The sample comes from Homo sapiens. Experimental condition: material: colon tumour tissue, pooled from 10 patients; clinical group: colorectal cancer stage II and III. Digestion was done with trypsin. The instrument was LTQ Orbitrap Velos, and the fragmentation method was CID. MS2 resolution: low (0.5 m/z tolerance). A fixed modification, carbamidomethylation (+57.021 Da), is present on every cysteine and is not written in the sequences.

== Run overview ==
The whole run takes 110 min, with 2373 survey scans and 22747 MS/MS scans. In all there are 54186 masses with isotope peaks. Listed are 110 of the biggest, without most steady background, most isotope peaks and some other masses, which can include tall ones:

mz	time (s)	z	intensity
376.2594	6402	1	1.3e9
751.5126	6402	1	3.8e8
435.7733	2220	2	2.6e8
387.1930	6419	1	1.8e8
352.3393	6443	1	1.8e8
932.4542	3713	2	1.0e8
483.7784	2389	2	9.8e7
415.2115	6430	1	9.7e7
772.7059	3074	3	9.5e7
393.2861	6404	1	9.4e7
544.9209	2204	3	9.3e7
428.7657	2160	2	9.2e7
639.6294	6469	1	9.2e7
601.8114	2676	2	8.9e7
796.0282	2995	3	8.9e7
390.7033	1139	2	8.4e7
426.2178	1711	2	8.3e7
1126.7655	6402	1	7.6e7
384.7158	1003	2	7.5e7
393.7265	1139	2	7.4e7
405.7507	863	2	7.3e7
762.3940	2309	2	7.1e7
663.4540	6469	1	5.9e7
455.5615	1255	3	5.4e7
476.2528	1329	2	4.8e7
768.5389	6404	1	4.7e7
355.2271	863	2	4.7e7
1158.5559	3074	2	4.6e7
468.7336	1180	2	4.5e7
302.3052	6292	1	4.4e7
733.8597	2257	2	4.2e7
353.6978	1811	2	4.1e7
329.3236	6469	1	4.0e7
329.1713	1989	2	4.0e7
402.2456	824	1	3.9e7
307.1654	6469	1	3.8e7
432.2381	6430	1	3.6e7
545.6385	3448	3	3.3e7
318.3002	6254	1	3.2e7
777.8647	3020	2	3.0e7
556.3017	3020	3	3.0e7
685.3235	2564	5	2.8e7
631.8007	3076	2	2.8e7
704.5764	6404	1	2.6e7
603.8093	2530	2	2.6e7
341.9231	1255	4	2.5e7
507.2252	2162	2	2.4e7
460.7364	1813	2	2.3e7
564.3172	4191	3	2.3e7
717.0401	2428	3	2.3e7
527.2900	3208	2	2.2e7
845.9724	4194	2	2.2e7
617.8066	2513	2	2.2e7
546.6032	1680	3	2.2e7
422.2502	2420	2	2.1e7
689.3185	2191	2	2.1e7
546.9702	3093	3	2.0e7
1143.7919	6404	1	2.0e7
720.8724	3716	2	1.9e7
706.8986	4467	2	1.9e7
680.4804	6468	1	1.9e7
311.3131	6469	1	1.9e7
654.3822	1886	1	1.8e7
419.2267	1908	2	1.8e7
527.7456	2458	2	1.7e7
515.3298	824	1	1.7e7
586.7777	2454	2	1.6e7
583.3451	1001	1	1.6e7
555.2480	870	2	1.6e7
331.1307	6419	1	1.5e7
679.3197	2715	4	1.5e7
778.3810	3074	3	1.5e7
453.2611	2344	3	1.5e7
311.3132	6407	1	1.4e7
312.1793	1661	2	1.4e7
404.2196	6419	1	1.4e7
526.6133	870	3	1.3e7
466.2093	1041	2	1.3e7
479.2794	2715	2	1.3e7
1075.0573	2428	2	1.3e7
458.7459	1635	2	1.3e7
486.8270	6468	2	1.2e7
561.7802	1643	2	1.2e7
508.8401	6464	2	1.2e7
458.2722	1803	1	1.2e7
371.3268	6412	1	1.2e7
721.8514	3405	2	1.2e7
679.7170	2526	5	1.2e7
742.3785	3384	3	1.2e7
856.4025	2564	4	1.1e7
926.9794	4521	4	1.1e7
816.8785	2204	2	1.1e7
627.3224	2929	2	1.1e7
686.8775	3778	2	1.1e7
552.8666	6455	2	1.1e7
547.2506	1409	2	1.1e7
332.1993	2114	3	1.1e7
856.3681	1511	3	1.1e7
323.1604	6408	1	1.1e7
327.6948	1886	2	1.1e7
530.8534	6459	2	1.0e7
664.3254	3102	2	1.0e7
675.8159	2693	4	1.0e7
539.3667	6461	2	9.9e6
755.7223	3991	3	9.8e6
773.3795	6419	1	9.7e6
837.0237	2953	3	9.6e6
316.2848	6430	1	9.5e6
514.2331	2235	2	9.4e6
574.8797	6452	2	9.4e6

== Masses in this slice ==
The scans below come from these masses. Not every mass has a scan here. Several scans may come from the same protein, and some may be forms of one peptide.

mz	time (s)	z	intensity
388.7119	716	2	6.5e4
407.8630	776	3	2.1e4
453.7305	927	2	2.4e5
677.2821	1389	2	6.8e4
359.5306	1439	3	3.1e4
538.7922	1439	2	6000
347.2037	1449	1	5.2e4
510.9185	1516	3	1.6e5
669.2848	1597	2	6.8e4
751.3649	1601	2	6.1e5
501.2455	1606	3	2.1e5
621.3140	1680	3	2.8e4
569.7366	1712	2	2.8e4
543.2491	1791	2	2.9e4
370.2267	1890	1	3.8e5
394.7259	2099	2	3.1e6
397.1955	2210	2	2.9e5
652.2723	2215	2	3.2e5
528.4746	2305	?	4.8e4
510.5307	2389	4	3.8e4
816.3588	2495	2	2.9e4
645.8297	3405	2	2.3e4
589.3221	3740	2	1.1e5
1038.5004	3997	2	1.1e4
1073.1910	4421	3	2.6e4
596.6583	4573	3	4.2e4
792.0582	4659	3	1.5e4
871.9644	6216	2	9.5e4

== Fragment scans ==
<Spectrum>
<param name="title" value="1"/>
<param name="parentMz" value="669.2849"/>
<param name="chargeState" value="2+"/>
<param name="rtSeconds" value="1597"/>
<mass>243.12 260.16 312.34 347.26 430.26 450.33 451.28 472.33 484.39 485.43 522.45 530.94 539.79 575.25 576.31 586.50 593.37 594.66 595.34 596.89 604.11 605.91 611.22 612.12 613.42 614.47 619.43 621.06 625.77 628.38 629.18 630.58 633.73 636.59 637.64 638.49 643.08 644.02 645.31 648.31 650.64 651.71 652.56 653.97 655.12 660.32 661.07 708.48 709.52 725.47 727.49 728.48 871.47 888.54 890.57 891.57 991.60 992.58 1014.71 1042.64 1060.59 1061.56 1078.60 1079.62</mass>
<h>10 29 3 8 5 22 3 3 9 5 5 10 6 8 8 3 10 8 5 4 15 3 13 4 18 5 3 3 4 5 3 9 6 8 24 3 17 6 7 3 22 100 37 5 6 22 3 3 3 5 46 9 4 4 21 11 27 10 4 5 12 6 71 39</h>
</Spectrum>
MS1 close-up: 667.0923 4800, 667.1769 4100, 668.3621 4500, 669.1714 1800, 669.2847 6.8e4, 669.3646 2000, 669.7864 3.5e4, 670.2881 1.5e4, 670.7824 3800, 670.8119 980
Top candidate: MQSTYNYNM(+15.99)R(+14.02), 99%
Marked peaks: 450.33 -> y3 +NM(+15.99)R(+14.02) | 613.42 -> y4 +Y | 727.49 -> y5 +N | 890.57 -> y6 +Y | 991.60 -> y7 +T | 1078.60 -> y8 +S | 604.11 -> y9^2 +Q | 260.16 -> b2 +MQ | 347.26 -> b3 +S | 725.47 -> b6 +TYN | 888.54 -> b7 +Y | 1060.59 -> y8-H2O | 530.94 -> y8-H2O^2 | 243.12 -> b2-NH3 | 430.26 -> b4-H2O | 593.37 -> b5-H2O | 708.48 -> b6-NH3 | 871.47 -> b7-NH3 | 660.32 -> p-H2O^2 | 451.28 -> y3 M+1 | 614.47 -> y4 M+1 | 728.48 -> y5 M+1 | 891.57 -> y6 M+1 | 992.58 -> y7 M+1 | 1079.62 -> y8 M+1

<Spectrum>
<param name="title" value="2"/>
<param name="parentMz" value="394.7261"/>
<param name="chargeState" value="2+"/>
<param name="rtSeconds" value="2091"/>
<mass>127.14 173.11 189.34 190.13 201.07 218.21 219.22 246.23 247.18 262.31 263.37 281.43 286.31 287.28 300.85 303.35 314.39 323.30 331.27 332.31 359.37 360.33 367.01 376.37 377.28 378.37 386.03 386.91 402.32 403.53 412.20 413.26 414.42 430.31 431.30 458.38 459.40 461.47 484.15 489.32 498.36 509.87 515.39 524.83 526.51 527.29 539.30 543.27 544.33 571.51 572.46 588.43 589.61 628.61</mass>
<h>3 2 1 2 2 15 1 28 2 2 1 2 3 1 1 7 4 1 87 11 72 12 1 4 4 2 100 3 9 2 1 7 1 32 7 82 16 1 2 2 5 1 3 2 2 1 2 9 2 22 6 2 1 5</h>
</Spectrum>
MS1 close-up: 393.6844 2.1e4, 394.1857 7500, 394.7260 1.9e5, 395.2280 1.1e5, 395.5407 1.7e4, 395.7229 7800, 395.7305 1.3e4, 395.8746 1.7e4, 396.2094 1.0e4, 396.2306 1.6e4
Top candidate: CGLVIGR(+14.02), 99%
Marked peaks: 246.23 -> y2 +GR(+14.02) | 359.37 -> y3 +I | 458.38 -> y4 +V | 571.51 -> y5 +L | 286.31 -> y5^2 | 628.61 -> y6 +G | 218.21 -> b2 +CG | 331.27 -> b3 +L | 430.31 -> b4 +V | 543.27 -> b5 +I | 413.26 -> b4-NH3 | 190.13 -> a2 | 303.35 -> a3 | 402.32 -> a4 | 515.39 -> a5 | 386.03 -> p-H2O^2 | 360.33 -> y3 M+1 | 414.42 -> b4-NH3 M+1 | 431.30 -> b4 M+1 | 459.40 -> y4 M+1 | 544.33 -> b5 M+1

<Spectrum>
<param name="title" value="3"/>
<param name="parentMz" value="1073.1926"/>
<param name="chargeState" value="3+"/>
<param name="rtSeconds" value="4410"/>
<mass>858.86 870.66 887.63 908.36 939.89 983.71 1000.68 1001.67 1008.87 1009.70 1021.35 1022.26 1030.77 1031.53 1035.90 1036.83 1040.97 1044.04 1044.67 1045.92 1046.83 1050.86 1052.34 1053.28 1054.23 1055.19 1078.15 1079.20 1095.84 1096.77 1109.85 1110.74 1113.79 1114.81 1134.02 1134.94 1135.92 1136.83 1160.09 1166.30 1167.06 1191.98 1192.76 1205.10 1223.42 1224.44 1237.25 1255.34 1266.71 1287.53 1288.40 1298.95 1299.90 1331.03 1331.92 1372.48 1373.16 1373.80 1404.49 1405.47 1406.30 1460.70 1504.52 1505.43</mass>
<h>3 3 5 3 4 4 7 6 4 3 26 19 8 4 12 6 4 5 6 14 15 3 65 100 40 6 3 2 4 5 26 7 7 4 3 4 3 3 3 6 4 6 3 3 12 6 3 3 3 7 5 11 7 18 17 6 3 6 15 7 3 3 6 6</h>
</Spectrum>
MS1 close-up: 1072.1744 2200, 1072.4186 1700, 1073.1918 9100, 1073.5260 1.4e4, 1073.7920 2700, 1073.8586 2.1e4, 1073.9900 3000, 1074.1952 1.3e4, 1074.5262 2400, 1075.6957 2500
Top candidate: LPSLFSQNIIPEYGM(+15.99)FQGM(+15.99)R(+14.02)GGGAFPGGSR, 85%; else something else, 15%
Marked peaks: 1053.28 -> y20^2 | 1109.85 -> y21^2 +I | 1223.42 -> y23^2 +NI | 1331.03 -> y25^2 +SQ | 1404.49 -> y26^2 +F | 1035.90 -> y29^3 +PSL | 1000.68 -> b9

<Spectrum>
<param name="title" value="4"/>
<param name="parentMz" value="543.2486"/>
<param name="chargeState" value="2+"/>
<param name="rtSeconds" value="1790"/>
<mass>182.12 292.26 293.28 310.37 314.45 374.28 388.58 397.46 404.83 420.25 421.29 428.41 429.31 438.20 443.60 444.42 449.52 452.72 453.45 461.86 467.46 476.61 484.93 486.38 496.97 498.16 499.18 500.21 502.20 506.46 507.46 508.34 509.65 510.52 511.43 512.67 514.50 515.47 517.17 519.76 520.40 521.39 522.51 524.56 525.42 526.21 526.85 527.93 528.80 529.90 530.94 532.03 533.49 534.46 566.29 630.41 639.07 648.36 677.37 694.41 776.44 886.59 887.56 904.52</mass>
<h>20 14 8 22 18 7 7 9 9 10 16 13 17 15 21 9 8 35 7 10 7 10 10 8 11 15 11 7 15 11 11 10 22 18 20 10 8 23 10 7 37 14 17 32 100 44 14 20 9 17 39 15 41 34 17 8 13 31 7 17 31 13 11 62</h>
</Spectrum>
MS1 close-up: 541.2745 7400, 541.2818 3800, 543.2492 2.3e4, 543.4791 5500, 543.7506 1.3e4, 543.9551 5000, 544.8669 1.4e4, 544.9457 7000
Top candidate: EVYQQQQY, 99%
Marked peaks: 182.12 -> y1 +Y | 310.37 -> y2 +Q | 438.20 -> y3 +Q | 566.29 -> y4 +Q | 694.41 -> y5 +Q | 520.40 -> b4 | 648.36 -> b5 +Q | 776.44 -> b6 +Q | 904.52 -> b7 +Q | 292.26 -> y2-H2O | 420.25 -> y3-H2O | 421.29 -> y3-NH3 | 677.37 -> y5-NH3 | 374.28 -> b3-H2O | 630.41 -> b5-H2O | 521.39 -> b4 M+1

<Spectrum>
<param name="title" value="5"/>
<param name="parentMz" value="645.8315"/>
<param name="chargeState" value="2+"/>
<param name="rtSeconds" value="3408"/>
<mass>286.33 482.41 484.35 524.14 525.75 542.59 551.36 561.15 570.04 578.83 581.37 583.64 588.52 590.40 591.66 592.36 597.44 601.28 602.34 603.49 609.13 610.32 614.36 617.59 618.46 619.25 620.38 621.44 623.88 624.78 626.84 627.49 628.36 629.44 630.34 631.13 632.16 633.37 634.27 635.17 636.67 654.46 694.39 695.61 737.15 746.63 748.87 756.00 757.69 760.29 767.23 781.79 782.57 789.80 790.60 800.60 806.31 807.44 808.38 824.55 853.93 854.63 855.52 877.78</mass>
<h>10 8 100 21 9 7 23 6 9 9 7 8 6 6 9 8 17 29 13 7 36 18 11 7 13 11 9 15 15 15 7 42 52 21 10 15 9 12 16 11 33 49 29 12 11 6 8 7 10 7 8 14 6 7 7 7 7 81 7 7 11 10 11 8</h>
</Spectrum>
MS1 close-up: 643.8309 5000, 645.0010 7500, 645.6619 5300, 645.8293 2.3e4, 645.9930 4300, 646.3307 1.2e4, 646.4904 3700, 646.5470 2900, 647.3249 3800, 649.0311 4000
Top candidate: (+42.01)-M(+15.99)YNGIGLPTPR(+14.02), 99%
Marked peaks: 286.33 -> y2 +PR(+14.02) | 484.35 -> y4 +PT | 597.44 -> y5 +L | 654.46 -> y6 +G | 824.55 -> y8 +GI | 551.36 -> y10^2 +YN | 524.14 -> b4 | 694.39 -> b6 +IG | 807.44 -> b7 +L | 636.67 -> p-H2O^2 | 808.38 -> b7 M+1

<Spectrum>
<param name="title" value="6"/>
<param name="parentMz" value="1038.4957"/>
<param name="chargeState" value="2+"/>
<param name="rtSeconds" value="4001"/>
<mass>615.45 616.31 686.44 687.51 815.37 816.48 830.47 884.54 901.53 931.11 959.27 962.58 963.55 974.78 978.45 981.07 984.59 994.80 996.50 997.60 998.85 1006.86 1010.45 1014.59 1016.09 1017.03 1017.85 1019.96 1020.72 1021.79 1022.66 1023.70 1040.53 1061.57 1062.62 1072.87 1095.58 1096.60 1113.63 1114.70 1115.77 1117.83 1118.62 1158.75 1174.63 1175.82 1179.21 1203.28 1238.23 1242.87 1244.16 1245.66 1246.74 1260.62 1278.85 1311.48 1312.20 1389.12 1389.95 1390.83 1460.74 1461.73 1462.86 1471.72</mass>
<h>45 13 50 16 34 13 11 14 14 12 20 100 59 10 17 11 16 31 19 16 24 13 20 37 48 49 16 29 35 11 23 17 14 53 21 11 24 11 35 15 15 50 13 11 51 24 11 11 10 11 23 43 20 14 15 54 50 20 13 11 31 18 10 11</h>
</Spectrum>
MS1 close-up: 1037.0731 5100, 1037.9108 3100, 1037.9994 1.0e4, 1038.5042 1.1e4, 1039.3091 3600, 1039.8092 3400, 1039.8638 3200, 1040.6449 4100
Top candidate: AEDNADTLALVFEAPNQEK isolated at M+1, 90%
Marked peaks: 615.45 -> y5 | 686.44 -> y6 +A | 815.37 -> y7 +E | 962.58 -> y8 +F | 1061.57 -> y9 +V | 1174.63 -> y10 +L | 1245.66 -> y11 +A | 616.31 -> b6 | 830.47 -> b8 +TL | 901.53 -> b9 +A | 1014.59 -> b10 +L | 1113.63 -> b11 +V | 1260.62 -> b12 +F | 1460.74 -> b14 +EA | 996.50 -> b10-H2O | 1095.58 -> b11-H2O | 687.51 -> y6 M+1 | 816.48 -> y7 M+1 | 963.55 -> y8 M+1 | 1062.62 -> y9 M+1 | 1114.70 -> b11 M+1 | 1175.82 -> y10 M+1 | 1246.74 -> y11 M+1 | 1461.73 -> b14 M+1

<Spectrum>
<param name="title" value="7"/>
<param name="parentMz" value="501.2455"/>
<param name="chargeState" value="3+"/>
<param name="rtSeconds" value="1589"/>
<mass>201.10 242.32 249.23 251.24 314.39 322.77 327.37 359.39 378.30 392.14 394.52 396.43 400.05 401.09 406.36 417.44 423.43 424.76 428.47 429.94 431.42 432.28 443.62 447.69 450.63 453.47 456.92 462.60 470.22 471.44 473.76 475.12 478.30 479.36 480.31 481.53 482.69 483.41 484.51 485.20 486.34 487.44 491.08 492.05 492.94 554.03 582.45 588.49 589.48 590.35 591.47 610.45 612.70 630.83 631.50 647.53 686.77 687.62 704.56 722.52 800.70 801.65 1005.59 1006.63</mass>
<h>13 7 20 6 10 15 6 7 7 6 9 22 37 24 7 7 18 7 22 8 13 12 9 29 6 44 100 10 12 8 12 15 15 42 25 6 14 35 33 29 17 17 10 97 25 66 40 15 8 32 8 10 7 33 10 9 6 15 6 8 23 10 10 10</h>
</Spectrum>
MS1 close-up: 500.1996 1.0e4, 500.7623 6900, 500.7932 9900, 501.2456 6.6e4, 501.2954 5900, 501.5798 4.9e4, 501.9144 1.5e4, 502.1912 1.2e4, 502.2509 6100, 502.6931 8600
Top candidate: SGPPGPPGGPGM(+15.99)PPGGR(+14.02), 99%
Marked peaks: 249.23 -> y5^2 | 322.77 -> y6^2 +M(+15.99) | 428.47 -> y9^2 +GPG | 456.92 -> y10^2 +G | 554.03 -> y12^2 +PP | 582.45 -> y13^2 +G | 630.83 -> y14^2 +P | 590.35 -> b7 | 429.94 -> b11^2 | 1005.59 -> b12 +M(+15.99) | 479.36 -> y5-H2O | 475.12 -> b6-H2O | 392.14 -> b10-H2O^2 | 400.05 -> y4 or y8^2 | 591.47 -> b7 M+1

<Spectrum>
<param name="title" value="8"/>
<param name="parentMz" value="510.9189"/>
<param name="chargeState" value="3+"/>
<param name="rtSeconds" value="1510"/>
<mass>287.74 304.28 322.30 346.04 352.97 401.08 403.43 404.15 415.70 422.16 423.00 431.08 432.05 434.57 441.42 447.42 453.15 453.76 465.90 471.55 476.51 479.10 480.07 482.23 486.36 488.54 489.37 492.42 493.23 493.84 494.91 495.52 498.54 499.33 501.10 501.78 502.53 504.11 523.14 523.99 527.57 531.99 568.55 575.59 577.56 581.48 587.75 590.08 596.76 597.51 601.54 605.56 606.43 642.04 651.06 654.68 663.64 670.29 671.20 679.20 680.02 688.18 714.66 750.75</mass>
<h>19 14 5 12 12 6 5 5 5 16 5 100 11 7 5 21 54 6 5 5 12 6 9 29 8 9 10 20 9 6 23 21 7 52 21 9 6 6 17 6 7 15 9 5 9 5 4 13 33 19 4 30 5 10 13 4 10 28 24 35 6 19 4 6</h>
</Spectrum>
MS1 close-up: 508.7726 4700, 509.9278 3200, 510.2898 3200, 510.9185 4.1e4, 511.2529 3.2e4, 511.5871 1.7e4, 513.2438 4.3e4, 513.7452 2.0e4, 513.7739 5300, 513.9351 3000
Top candidate: SSFFSDR(+14.02)GSGSR(+14.02)GR, 70%; else SSFFSDR(+14.02)GSGSRGR(+14.02), 5%; else something else, 25%
Too few site-determining ions to place the modification firmly.
Marked peaks under the best match: 489.37 -> y4 | 346.04 -> y7^2 +GSG | 431.08 -> y8^2 +R(+14.02) | 488.54 -> y9^2 +D | 531.99 -> y10^2 +S | 605.56 -> y11^2 +F | 453.15 -> y12^3 or b13^3 | 679.20 -> y12^2 or b13^2

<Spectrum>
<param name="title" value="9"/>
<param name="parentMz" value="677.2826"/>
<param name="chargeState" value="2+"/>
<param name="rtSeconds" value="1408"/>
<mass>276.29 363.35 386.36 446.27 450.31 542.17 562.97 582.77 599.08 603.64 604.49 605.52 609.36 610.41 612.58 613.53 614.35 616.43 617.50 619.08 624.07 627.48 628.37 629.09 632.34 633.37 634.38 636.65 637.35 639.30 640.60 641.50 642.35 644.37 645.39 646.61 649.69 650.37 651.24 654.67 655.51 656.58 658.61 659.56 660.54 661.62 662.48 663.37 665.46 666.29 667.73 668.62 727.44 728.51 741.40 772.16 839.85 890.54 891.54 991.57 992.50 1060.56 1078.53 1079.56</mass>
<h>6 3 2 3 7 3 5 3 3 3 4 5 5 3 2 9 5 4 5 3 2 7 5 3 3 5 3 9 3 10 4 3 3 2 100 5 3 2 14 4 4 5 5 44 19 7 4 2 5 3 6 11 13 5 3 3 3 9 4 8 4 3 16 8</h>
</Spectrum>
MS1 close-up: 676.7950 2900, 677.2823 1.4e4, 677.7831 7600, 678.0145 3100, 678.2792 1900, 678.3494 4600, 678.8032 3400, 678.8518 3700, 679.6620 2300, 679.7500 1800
Relative to scan 1, the neutral mass is about 16.00 Da heavier. Recurring here: that scan's y3, y4, y5, y6, y7 and y8. Shifted by that mass: scan 1's b2 to 276.29, b3 to 363.35, b6 to 741.40.
Top candidate: M(+15.99)QSTYNYNM(+15.99)R(+14.02), 99%
Marked peaks: 450.31 -> y3 +NM(+15.99)R(+14.02) | 613.53 -> y4 +Y | 727.44 -> y5 +N | 890.54 -> y6 +Y | 991.57 -> y7 +T | 1078.53 -> y8 +S | 276.29 -> b2 +M(+15.99)Q | 363.35 -> b3 +S | 627.48 -> b5 +TY | 741.40 -> b6 +N | 1060.56 -> y8-H2O | 446.27 -> b4-H2O | 609.36 -> b5-H2O | 668.62 -> p-H2O^2 | 614.35 -> y4 M+1 | 728.51 -> y5 M+1 | 891.54 -> y6 M+1 | 992.50 -> y7 M+1 | 1079.56 -> y8 M+1

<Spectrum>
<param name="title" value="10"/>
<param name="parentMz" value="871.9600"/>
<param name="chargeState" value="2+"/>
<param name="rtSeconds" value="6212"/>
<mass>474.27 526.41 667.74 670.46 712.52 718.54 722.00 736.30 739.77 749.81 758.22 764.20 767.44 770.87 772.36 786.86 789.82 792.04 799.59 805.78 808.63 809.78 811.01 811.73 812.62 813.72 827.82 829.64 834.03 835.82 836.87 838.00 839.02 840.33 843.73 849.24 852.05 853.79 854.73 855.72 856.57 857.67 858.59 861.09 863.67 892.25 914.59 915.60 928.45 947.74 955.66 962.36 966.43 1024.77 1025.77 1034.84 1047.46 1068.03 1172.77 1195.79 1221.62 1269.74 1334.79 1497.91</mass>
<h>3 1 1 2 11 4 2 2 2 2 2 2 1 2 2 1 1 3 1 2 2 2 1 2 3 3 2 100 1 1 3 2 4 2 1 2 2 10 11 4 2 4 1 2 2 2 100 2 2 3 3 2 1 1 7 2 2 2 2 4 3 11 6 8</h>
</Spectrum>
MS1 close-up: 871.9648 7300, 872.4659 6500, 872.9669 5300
Top candidate: YFYPFPVPPLLYQV, 99%
Marked peaks: 829.64 -> y7 | 1025.77 -> y9 +PV | 1269.74 -> y11 +PF | 474.27 -> b3 +YFY | 718.54 -> b5 +PF | 914.59 -> b7 +PV | 1221.62 -> b10 +PPL | 1334.79 -> b11 +L | 1497.91 -> b12 +Y | 812.62 -> y7-NH3 | 915.60 -> b7 M+1

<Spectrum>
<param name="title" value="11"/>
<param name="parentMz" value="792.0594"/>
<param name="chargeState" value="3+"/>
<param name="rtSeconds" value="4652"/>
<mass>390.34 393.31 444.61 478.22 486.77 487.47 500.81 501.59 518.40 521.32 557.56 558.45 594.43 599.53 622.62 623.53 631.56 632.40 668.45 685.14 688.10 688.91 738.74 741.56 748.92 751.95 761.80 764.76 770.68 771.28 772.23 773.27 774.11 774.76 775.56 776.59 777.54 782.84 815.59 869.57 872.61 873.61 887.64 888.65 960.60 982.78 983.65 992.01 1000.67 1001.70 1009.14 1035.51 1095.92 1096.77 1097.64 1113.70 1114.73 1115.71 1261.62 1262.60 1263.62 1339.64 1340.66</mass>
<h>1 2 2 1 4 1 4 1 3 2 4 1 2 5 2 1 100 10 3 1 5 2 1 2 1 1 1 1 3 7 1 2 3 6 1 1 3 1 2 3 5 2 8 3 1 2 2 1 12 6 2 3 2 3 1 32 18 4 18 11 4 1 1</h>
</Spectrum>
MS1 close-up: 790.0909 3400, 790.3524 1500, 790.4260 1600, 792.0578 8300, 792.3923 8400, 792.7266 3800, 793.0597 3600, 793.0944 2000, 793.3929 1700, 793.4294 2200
Against scan 3, this peptide measures about 843.40 Da lighter. The peaks in common include that scan's b9. Moved by the same mass, divided by the ion's charge: that scan's y20^2 to 631.56 (y10^2 here), y21^2 to 688.10 (y11^2 here).
Top candidate: LPSLFSQNIIPEYGM(+15.99)FQGM(+15.99)R(+14.02), 99%
Marked peaks: 521.32 -> y4 | 668.45 -> y5 +F | 872.61 -> y7 +GM(+15.99) | 1035.51 -> y8 +Y | 518.40 -> y8^2 | 1261.62 -> y10 +PE | 631.56 -> y10^2 | 688.10 -> y11^2 +I | 887.64 -> b8 | 1000.67 -> b9 +I | 1113.70 -> b10 +I | 557.56 -> b10^2 | 869.57 -> b8-H2O | 873.61 -> y7 M+1 | 888.65 -> b8 M+1 | 1001.70 -> b9 M+1 | 1114.73 -> b10 M+1 | 1262.60 -> y10 M+1

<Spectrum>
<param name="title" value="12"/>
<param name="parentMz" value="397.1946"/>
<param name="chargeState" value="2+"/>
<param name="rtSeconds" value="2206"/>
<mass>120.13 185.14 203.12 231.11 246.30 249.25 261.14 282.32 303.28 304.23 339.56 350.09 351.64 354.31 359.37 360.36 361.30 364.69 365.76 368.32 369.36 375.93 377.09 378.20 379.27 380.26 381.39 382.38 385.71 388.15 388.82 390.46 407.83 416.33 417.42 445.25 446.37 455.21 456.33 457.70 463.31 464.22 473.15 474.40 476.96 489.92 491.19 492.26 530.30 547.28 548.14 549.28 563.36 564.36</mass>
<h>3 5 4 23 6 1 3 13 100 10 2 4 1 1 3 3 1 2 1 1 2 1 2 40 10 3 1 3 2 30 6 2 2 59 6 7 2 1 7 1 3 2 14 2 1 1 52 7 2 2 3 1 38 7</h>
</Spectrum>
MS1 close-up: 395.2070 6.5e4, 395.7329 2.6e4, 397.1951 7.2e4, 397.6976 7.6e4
Top candidate: DDFLGGR(+14.02), 99%
Marked peaks: 246.30 -> y2 +GR(+14.02) | 303.28 -> y3 +G | 416.33 -> y4 +L | 563.36 -> y5 +F | 282.32 -> y5^2 | 231.11 -> b2 +DD | 378.20 -> b3 +F | 491.19 -> b4 +L | 473.15 -> b4-H2O | 203.12 -> a2 | 463.31 -> a4 | 388.15 -> p-H2O^2 | 120.13 -> immonium F | 379.27 -> b3 M+1 | 417.42 -> y4 M+1 | 492.26 -> b4 M+1 | 564.36 -> y5 M+1

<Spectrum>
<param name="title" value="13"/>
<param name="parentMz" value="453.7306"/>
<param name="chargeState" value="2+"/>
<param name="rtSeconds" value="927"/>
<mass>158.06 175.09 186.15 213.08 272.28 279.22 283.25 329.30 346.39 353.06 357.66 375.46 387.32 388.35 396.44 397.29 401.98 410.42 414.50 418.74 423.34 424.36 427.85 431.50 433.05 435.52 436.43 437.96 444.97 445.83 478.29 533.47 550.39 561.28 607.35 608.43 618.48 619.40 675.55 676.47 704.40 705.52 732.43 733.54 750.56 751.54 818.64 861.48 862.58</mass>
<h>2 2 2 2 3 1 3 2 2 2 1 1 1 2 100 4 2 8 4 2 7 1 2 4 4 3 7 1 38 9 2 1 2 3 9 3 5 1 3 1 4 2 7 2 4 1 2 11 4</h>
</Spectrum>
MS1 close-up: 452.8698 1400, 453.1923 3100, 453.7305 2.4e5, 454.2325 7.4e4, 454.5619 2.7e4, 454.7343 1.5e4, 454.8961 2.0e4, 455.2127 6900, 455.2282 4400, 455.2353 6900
Top candidate: no confident match

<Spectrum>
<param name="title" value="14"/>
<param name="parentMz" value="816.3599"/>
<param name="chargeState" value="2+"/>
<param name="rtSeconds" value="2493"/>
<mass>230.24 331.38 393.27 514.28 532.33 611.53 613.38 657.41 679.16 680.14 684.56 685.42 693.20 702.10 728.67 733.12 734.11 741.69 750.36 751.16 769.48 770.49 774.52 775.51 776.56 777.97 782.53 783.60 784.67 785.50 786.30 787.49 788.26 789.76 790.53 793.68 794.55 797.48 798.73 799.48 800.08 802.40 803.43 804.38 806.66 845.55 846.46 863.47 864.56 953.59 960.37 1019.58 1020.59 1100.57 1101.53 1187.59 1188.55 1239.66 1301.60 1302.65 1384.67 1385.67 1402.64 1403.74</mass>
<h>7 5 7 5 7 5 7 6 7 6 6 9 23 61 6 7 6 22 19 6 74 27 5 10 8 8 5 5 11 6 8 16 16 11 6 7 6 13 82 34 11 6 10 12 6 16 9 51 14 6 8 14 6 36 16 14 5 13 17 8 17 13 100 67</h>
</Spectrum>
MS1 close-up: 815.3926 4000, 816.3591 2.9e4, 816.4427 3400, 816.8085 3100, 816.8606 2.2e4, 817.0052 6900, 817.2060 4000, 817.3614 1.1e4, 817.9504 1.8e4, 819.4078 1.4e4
Top candidate: GGYDGYRPSFSNTPN, 99%
Marked peaks: 230.24 -> y2 +PN | 331.38 -> y3 +T | 532.33 -> y5 +SN | 863.47 -> y8 +PSF | 1019.58 -> y9 +R | 1239.66 -> y11 +GY | 788.26 -> y14^2 +GYD | 393.27 -> b4 | 613.38 -> b6 +GY | 769.48 -> b7 +R | 953.59 -> b9 +PS | 1100.57 -> b10 +F | 1187.59 -> b11 +S | 1301.60 -> b12 +N | 1402.64 -> b13 +T | 702.10 -> b13^2 | 514.28 -> y5-H2O | 845.55 -> y8-H2O | 1384.67 -> b13-H2O | 750.36 -> b14^2 or y13-H2O^2 | 770.49 -> b7 M+1 | 864.56 -> y8 M+1 | 1020.59 -> y9 M+1 | 1101.53 -> b10 M+1 | 1188.55 -> b11 M+1 | 1302.65 -> b12 M+1 | 1403.74 -> b13 M+1

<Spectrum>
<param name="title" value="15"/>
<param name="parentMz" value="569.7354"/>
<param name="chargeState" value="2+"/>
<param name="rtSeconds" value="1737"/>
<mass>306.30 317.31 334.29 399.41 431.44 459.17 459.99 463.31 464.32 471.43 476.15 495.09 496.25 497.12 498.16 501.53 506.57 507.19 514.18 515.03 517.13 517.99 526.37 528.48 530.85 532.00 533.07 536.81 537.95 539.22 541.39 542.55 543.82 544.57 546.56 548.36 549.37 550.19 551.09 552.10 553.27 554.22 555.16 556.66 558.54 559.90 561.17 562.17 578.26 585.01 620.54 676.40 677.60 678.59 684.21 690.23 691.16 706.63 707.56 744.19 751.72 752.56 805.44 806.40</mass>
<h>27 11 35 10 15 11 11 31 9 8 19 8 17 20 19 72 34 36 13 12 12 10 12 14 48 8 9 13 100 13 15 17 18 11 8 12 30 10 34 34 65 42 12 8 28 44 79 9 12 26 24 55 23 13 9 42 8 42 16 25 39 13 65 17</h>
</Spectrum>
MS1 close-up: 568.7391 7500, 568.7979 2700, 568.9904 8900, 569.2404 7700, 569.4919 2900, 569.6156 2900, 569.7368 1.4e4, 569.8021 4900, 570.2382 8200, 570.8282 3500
Top candidate: M(+15.99)WEDPM(+15.99)GAR(+14.02), 99%
Marked peaks: 317.31 -> y3 +GAR(+14.02) | 676.40 -> y6 +DPM(+15.99) | 805.44 -> y7 +E | 334.29 -> b2 +M(+15.99)W | 463.31 -> b3 +E | 578.26 -> b4 +D | 306.30 -> a2 | 806.40 -> y7 M+1

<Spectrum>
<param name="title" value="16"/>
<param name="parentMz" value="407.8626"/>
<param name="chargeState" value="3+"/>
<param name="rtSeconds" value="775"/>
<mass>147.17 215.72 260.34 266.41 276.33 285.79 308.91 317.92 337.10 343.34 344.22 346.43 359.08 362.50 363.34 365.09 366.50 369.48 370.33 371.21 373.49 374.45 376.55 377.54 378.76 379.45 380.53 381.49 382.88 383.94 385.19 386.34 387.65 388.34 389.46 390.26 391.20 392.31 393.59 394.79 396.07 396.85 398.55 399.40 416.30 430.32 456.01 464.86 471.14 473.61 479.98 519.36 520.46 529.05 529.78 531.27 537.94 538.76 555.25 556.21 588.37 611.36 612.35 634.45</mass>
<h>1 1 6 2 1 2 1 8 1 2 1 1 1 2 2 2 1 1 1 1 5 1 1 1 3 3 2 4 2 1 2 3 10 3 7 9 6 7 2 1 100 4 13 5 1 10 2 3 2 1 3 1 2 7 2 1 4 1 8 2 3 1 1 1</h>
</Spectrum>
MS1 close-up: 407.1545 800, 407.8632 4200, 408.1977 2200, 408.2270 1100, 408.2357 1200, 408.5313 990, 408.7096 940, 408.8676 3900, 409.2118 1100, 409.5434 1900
Top candidate: FKQDDGTGPEK, 99%
Marked peaks: 430.32 -> y4 | 266.41 -> y5^2 +T | 588.37 -> y6 +G | 537.94 -> y10^2 | 317.92 -> b5^2 | 386.34 -> b3-H2O | 387.65 -> b7-H2O^2

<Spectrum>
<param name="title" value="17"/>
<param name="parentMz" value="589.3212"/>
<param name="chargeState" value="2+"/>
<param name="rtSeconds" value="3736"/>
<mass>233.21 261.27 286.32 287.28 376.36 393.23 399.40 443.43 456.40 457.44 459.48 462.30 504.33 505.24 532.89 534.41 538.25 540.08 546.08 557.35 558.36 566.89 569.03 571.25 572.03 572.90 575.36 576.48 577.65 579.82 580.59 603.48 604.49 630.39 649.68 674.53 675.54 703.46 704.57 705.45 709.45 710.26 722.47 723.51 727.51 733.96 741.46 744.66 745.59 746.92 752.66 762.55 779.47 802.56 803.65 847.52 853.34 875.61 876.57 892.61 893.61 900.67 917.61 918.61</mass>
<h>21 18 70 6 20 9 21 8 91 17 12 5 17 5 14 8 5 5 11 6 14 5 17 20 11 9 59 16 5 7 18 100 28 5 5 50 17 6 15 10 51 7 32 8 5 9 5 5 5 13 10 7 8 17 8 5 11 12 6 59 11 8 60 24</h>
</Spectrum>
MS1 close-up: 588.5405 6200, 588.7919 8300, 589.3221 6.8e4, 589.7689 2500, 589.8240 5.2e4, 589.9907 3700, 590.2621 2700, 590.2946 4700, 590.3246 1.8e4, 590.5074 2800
Top candidate: LFDQAFGLPR(+14.02), 99%
Marked peaks: 286.32 -> y2 +PR(+14.02) | 399.40 -> y3 +L | 456.40 -> y4 +G | 603.48 -> y5 +F | 674.53 -> y6 +A | 802.56 -> y7 +Q | 917.61 -> y8 +D | 459.48 -> y8^2 | 532.89 -> y9^2 +F | 261.27 -> b2 +LF | 376.36 -> b3 +D | 504.33 -> b4 +Q | 575.36 -> b5 +A | 722.47 -> b6 +F | 779.47 -> b7 +G | 892.61 -> b8 +L | 557.35 -> b5-H2O | 558.36 -> b5-NH3 | 762.55 -> b7-NH3 | 875.61 -> b8-NH3 | 233.21 -> a2 | 580.59 -> p-H2O^2 | 457.44 -> y4 M+1 | 505.24 -> b4 M+1 | 576.48 -> b5 M+1 | 604.49 -> y5 M+1 | 675.54 -> y6 M+1 | 723.51 -> b6 M+1 | 803.65 -> y7 M+1 | 876.57 -> b8-NH3 M+1 | 893.61 -> b8 M+1 | 918.61 -> y8 M+1

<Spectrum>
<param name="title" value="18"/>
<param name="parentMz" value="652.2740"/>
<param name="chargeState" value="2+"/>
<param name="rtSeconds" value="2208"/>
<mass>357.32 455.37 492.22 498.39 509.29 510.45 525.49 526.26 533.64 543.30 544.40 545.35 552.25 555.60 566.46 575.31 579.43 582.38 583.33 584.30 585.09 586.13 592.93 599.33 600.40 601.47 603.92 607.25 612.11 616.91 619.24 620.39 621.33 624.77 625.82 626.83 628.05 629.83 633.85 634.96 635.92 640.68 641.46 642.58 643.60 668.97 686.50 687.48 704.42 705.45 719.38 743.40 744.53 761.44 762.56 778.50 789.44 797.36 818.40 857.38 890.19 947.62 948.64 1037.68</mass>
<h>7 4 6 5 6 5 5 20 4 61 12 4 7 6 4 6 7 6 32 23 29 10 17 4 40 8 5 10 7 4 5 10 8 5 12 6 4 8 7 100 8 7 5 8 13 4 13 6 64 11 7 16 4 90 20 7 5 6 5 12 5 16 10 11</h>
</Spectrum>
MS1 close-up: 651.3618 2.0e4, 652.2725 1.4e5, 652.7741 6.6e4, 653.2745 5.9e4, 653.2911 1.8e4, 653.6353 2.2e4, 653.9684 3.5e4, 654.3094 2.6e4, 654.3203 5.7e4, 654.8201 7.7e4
Top candidate: GQGNWGPPGGEM(+15.99)T, 99%
Marked peaks: 607.25 -> y6 | 704.42 -> y7 +P | 761.44 -> y8 +G | 947.62 -> y9 +W | 357.32 -> b4 | 543.30 -> b5 +W | 600.40 -> b6 +G | 1037.68 -> b11 | 743.40 -> y8-H2O | 526.26 -> b5-NH3 | 582.38 -> b6-H2O | 583.33 -> b6-NH3 | 643.60 -> p-H2O^2 | 544.40 -> b5 M+1 | 601.47 -> b6 M+1 | 705.45 -> y7 M+1 | 744.53 -> y8-H2O M+1 | 762.56 -> y8 M+1 | 948.64 -> y9 M+1

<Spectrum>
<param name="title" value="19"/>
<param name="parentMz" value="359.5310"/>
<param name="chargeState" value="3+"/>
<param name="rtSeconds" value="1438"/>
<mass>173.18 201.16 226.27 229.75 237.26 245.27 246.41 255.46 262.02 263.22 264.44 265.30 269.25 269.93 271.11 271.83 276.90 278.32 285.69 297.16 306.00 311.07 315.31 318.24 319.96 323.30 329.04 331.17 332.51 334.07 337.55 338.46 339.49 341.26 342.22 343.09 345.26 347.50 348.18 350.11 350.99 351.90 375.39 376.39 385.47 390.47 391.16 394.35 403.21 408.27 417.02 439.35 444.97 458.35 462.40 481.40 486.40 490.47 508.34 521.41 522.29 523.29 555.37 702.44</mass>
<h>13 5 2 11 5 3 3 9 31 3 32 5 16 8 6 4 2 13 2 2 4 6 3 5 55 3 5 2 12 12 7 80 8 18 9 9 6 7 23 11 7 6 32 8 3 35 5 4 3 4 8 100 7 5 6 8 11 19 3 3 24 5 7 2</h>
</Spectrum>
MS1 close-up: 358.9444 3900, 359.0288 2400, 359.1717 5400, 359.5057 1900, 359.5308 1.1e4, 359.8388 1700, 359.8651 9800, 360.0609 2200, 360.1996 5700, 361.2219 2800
Top candidate: PKDTLM(+15.99)ISR, 85%; else something else, 15%
Marked peaks: 375.39 -> y3 +ISR | 522.29 -> y4 +M(+15.99) | 490.47 -> y8^2 | 226.27 -> b2 +PK | 341.26 -> b3 +D | 555.37 -> b5 +TL | 278.32 -> b5^2 | 702.44 -> b6 +M(+15.99) | 269.25 -> b5-H2O^2 | 262.02 -> y2 or y4^2 | 376.39 -> y3 M+1 | 523.29 -> y4 M+1

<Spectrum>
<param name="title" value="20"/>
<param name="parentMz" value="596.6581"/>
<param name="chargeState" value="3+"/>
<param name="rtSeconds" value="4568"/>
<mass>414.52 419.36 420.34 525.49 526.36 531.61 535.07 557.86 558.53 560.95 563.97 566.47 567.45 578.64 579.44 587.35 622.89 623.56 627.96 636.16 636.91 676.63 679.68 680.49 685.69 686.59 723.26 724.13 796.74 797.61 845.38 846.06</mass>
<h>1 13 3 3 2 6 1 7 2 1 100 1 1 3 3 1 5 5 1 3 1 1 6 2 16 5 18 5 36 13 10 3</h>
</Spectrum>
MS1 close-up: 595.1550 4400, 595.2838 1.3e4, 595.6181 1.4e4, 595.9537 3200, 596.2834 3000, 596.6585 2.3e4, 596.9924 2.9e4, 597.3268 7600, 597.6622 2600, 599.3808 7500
Top candidate: VPFSLLR(+14.02)GPSWDPFR, 99%
Marked peaks: 419.36 -> y3 +PFR | 622.89 -> y10^2 | 679.68 -> y11^2 +L | 723.26 -> y12^2 +S | 796.74 -> y13^2 +F | 845.38 -> y14^2 +P | 563.97 -> y14^3 | 685.69 -> b12^2 | 420.34 -> y3 M+1

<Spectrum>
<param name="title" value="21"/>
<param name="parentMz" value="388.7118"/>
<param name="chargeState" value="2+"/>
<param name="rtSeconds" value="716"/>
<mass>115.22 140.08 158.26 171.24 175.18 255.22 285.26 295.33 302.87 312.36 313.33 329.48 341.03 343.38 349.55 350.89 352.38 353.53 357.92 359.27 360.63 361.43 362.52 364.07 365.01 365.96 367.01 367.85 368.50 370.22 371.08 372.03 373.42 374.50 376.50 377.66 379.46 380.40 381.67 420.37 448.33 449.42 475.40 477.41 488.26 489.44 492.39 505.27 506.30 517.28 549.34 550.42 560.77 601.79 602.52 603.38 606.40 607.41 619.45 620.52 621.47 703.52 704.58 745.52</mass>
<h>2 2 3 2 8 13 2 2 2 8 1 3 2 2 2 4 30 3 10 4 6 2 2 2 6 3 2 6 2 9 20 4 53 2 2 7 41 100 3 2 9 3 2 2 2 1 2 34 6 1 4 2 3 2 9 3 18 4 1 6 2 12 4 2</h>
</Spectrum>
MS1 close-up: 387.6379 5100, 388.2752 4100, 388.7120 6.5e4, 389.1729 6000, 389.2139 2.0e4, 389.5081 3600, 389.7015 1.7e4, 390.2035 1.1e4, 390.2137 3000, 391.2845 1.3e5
Top candidate: R(+14.02)GGYGPR, 99%
Marked peaks: 175.18 -> y1 +R | 549.34 -> y5 | 606.40 -> y6 +G | 285.26 -> b3 +R(+14.02)GG | 448.33 -> b4 +Y | 505.27 -> b5 +G | 602.52 -> b6 +P | 255.22 -> y2-NH3 | 379.46 -> p-H2O^2 | 449.42 -> b4 M+1 | 506.30 -> b5 M+1 | 550.42 -> y5 M+1 | 603.38 -> b6 M+1 | 607.41 -> y6 M+1

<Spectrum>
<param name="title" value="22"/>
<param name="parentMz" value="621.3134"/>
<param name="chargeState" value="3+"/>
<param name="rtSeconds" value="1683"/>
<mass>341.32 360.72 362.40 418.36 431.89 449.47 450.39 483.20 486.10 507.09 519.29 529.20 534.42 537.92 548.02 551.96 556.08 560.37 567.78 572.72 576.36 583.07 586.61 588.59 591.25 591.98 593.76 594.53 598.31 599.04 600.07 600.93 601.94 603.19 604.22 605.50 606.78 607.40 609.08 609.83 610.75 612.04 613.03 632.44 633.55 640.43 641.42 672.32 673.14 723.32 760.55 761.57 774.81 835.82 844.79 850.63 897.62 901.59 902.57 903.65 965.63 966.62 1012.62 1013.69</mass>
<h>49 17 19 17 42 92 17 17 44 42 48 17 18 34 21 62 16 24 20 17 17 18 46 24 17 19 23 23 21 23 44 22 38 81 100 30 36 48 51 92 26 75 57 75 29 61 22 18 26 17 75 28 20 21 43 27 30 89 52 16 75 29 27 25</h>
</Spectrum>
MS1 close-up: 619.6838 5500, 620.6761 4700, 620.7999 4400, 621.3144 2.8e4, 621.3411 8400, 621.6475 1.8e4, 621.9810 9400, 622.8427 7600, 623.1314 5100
Top candidate: GSR(+14.02)GPGNPLDHQITNER, 99%
Marked peaks: 418.36 -> y3 +NER | 519.29 -> y4 +T | 632.44 -> y5 +I | 760.55 -> y6 +Q | 897.62 -> y7 +H | 1012.62 -> y8 +D | 507.09 -> y8^2 | 612.04 -> y10^2 +PL | 774.81 -> y14^2 | 640.43 -> b7 | 850.63 -> b9 +PL | 965.63 -> b10 +D | 483.20 -> b10^2 | 551.96 -> b11^2 +H | 672.32 -> b13^2 +QI | 723.32 -> b14^2 +T | 844.79 -> b16^2 +NE | 633.55 -> y5 M+1 | 641.42 -> b7 M+1 | 761.57 -> y6 M+1 | 966.62 -> b10 M+1

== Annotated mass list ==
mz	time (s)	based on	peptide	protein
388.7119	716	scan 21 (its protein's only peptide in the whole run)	R(+14.02)GGYGPR	CLASRP (rests on one peptide)
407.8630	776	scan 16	FKQDDGTGPEK	KHSRP
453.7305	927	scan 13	not assigned	-
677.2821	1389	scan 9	M(+15.99)QSTYNYNM(+15.99)R(+14.02)	STAU1
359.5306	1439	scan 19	PKDTLM(+15.99)ISR	-
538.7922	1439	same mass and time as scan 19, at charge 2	PKDTLM(+15.99)ISR	-
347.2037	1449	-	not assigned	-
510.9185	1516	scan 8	SSFFSDR(+14.02)GSGSR(+14.02)GR (uncertain)	DDX3X, if the peptide is right
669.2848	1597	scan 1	MQSTYNYNM(+15.99)R(+14.02)	STAU1
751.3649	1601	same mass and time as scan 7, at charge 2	SGPPGPPGGPGM(+15.99)PPGGR(+14.02)	KHSRP
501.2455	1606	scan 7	SGPPGPPGGPGM(+15.99)PPGGR(+14.02)	KHSRP
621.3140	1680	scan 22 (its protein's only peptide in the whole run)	GSR(+14.02)GPGNPLDHQITNER	MIA2 (rests on one peptide)
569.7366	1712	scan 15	M(+15.99)WEDPM(+15.99)GAR(+14.02)	AKAP8L
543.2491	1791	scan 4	EVYQQQQY	HNRNPAB
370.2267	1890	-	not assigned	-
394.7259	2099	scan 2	CGLVIGR(+14.02)	KHSRP
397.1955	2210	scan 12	DDFLGGR(+14.02)	EIF4H
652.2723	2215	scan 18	GQGNWGPPGGEM(+15.99)T	KHSRP
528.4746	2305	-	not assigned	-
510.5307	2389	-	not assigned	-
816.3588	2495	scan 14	GGYDGYRPSFSNTPN	CAPRIN1
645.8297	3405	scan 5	(+42.01)-M(+15.99)YNGIGLPTPR(+14.02)	SRRM2
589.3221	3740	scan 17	LFDQAFGLPR(+14.02)	HSPB1
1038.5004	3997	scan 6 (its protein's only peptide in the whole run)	AEDNADTLALVFEAPNQEK isolated at M+1	PCNA (rests on one peptide)
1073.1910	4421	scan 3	LPSLFSQNIIPEYGM(+15.99)FQGM(+15.99)R(+14.02)GGGAFPGGSR	AKAP8L
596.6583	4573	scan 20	VPFSLLR(+14.02)GPSWDPFR	HSPB1
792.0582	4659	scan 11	LPSLFSQNIIPEYGM(+15.99)FQGM(+15.99)R(+14.02)	AKAP8L
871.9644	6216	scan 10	YFYPFPVPPLLYQV	STAU1

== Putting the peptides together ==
- Scans 1, 9 and 10: 2 peptides of Double-stranded RNA-binding protein Staufen homolog 1 (STAU1, O95793). These scans cover residues 99-108 and 116-129 of its 577 residues.
- Scans 2, 7, 16 and 18: 4 peptides of Far upstream element-binding protein 2 (KHSRP, Q92945). These scans cover residues 358-368, 395-411, 416-428 and 436-442 of its 711 residues.
- Scans 3, 11 and 15: 3 peptides of A-kinase anchor protein 8-like (AKAP8L, Q9ULX6). These scans cover residues 200-208 and 218-247 of its 646 residues.
- Scans 17 and 20: 2 peptides of Heat shock protein beta-1 (HSPB1, P04792). These scans cover residues 6-20 and 28-37 of its 205 residues.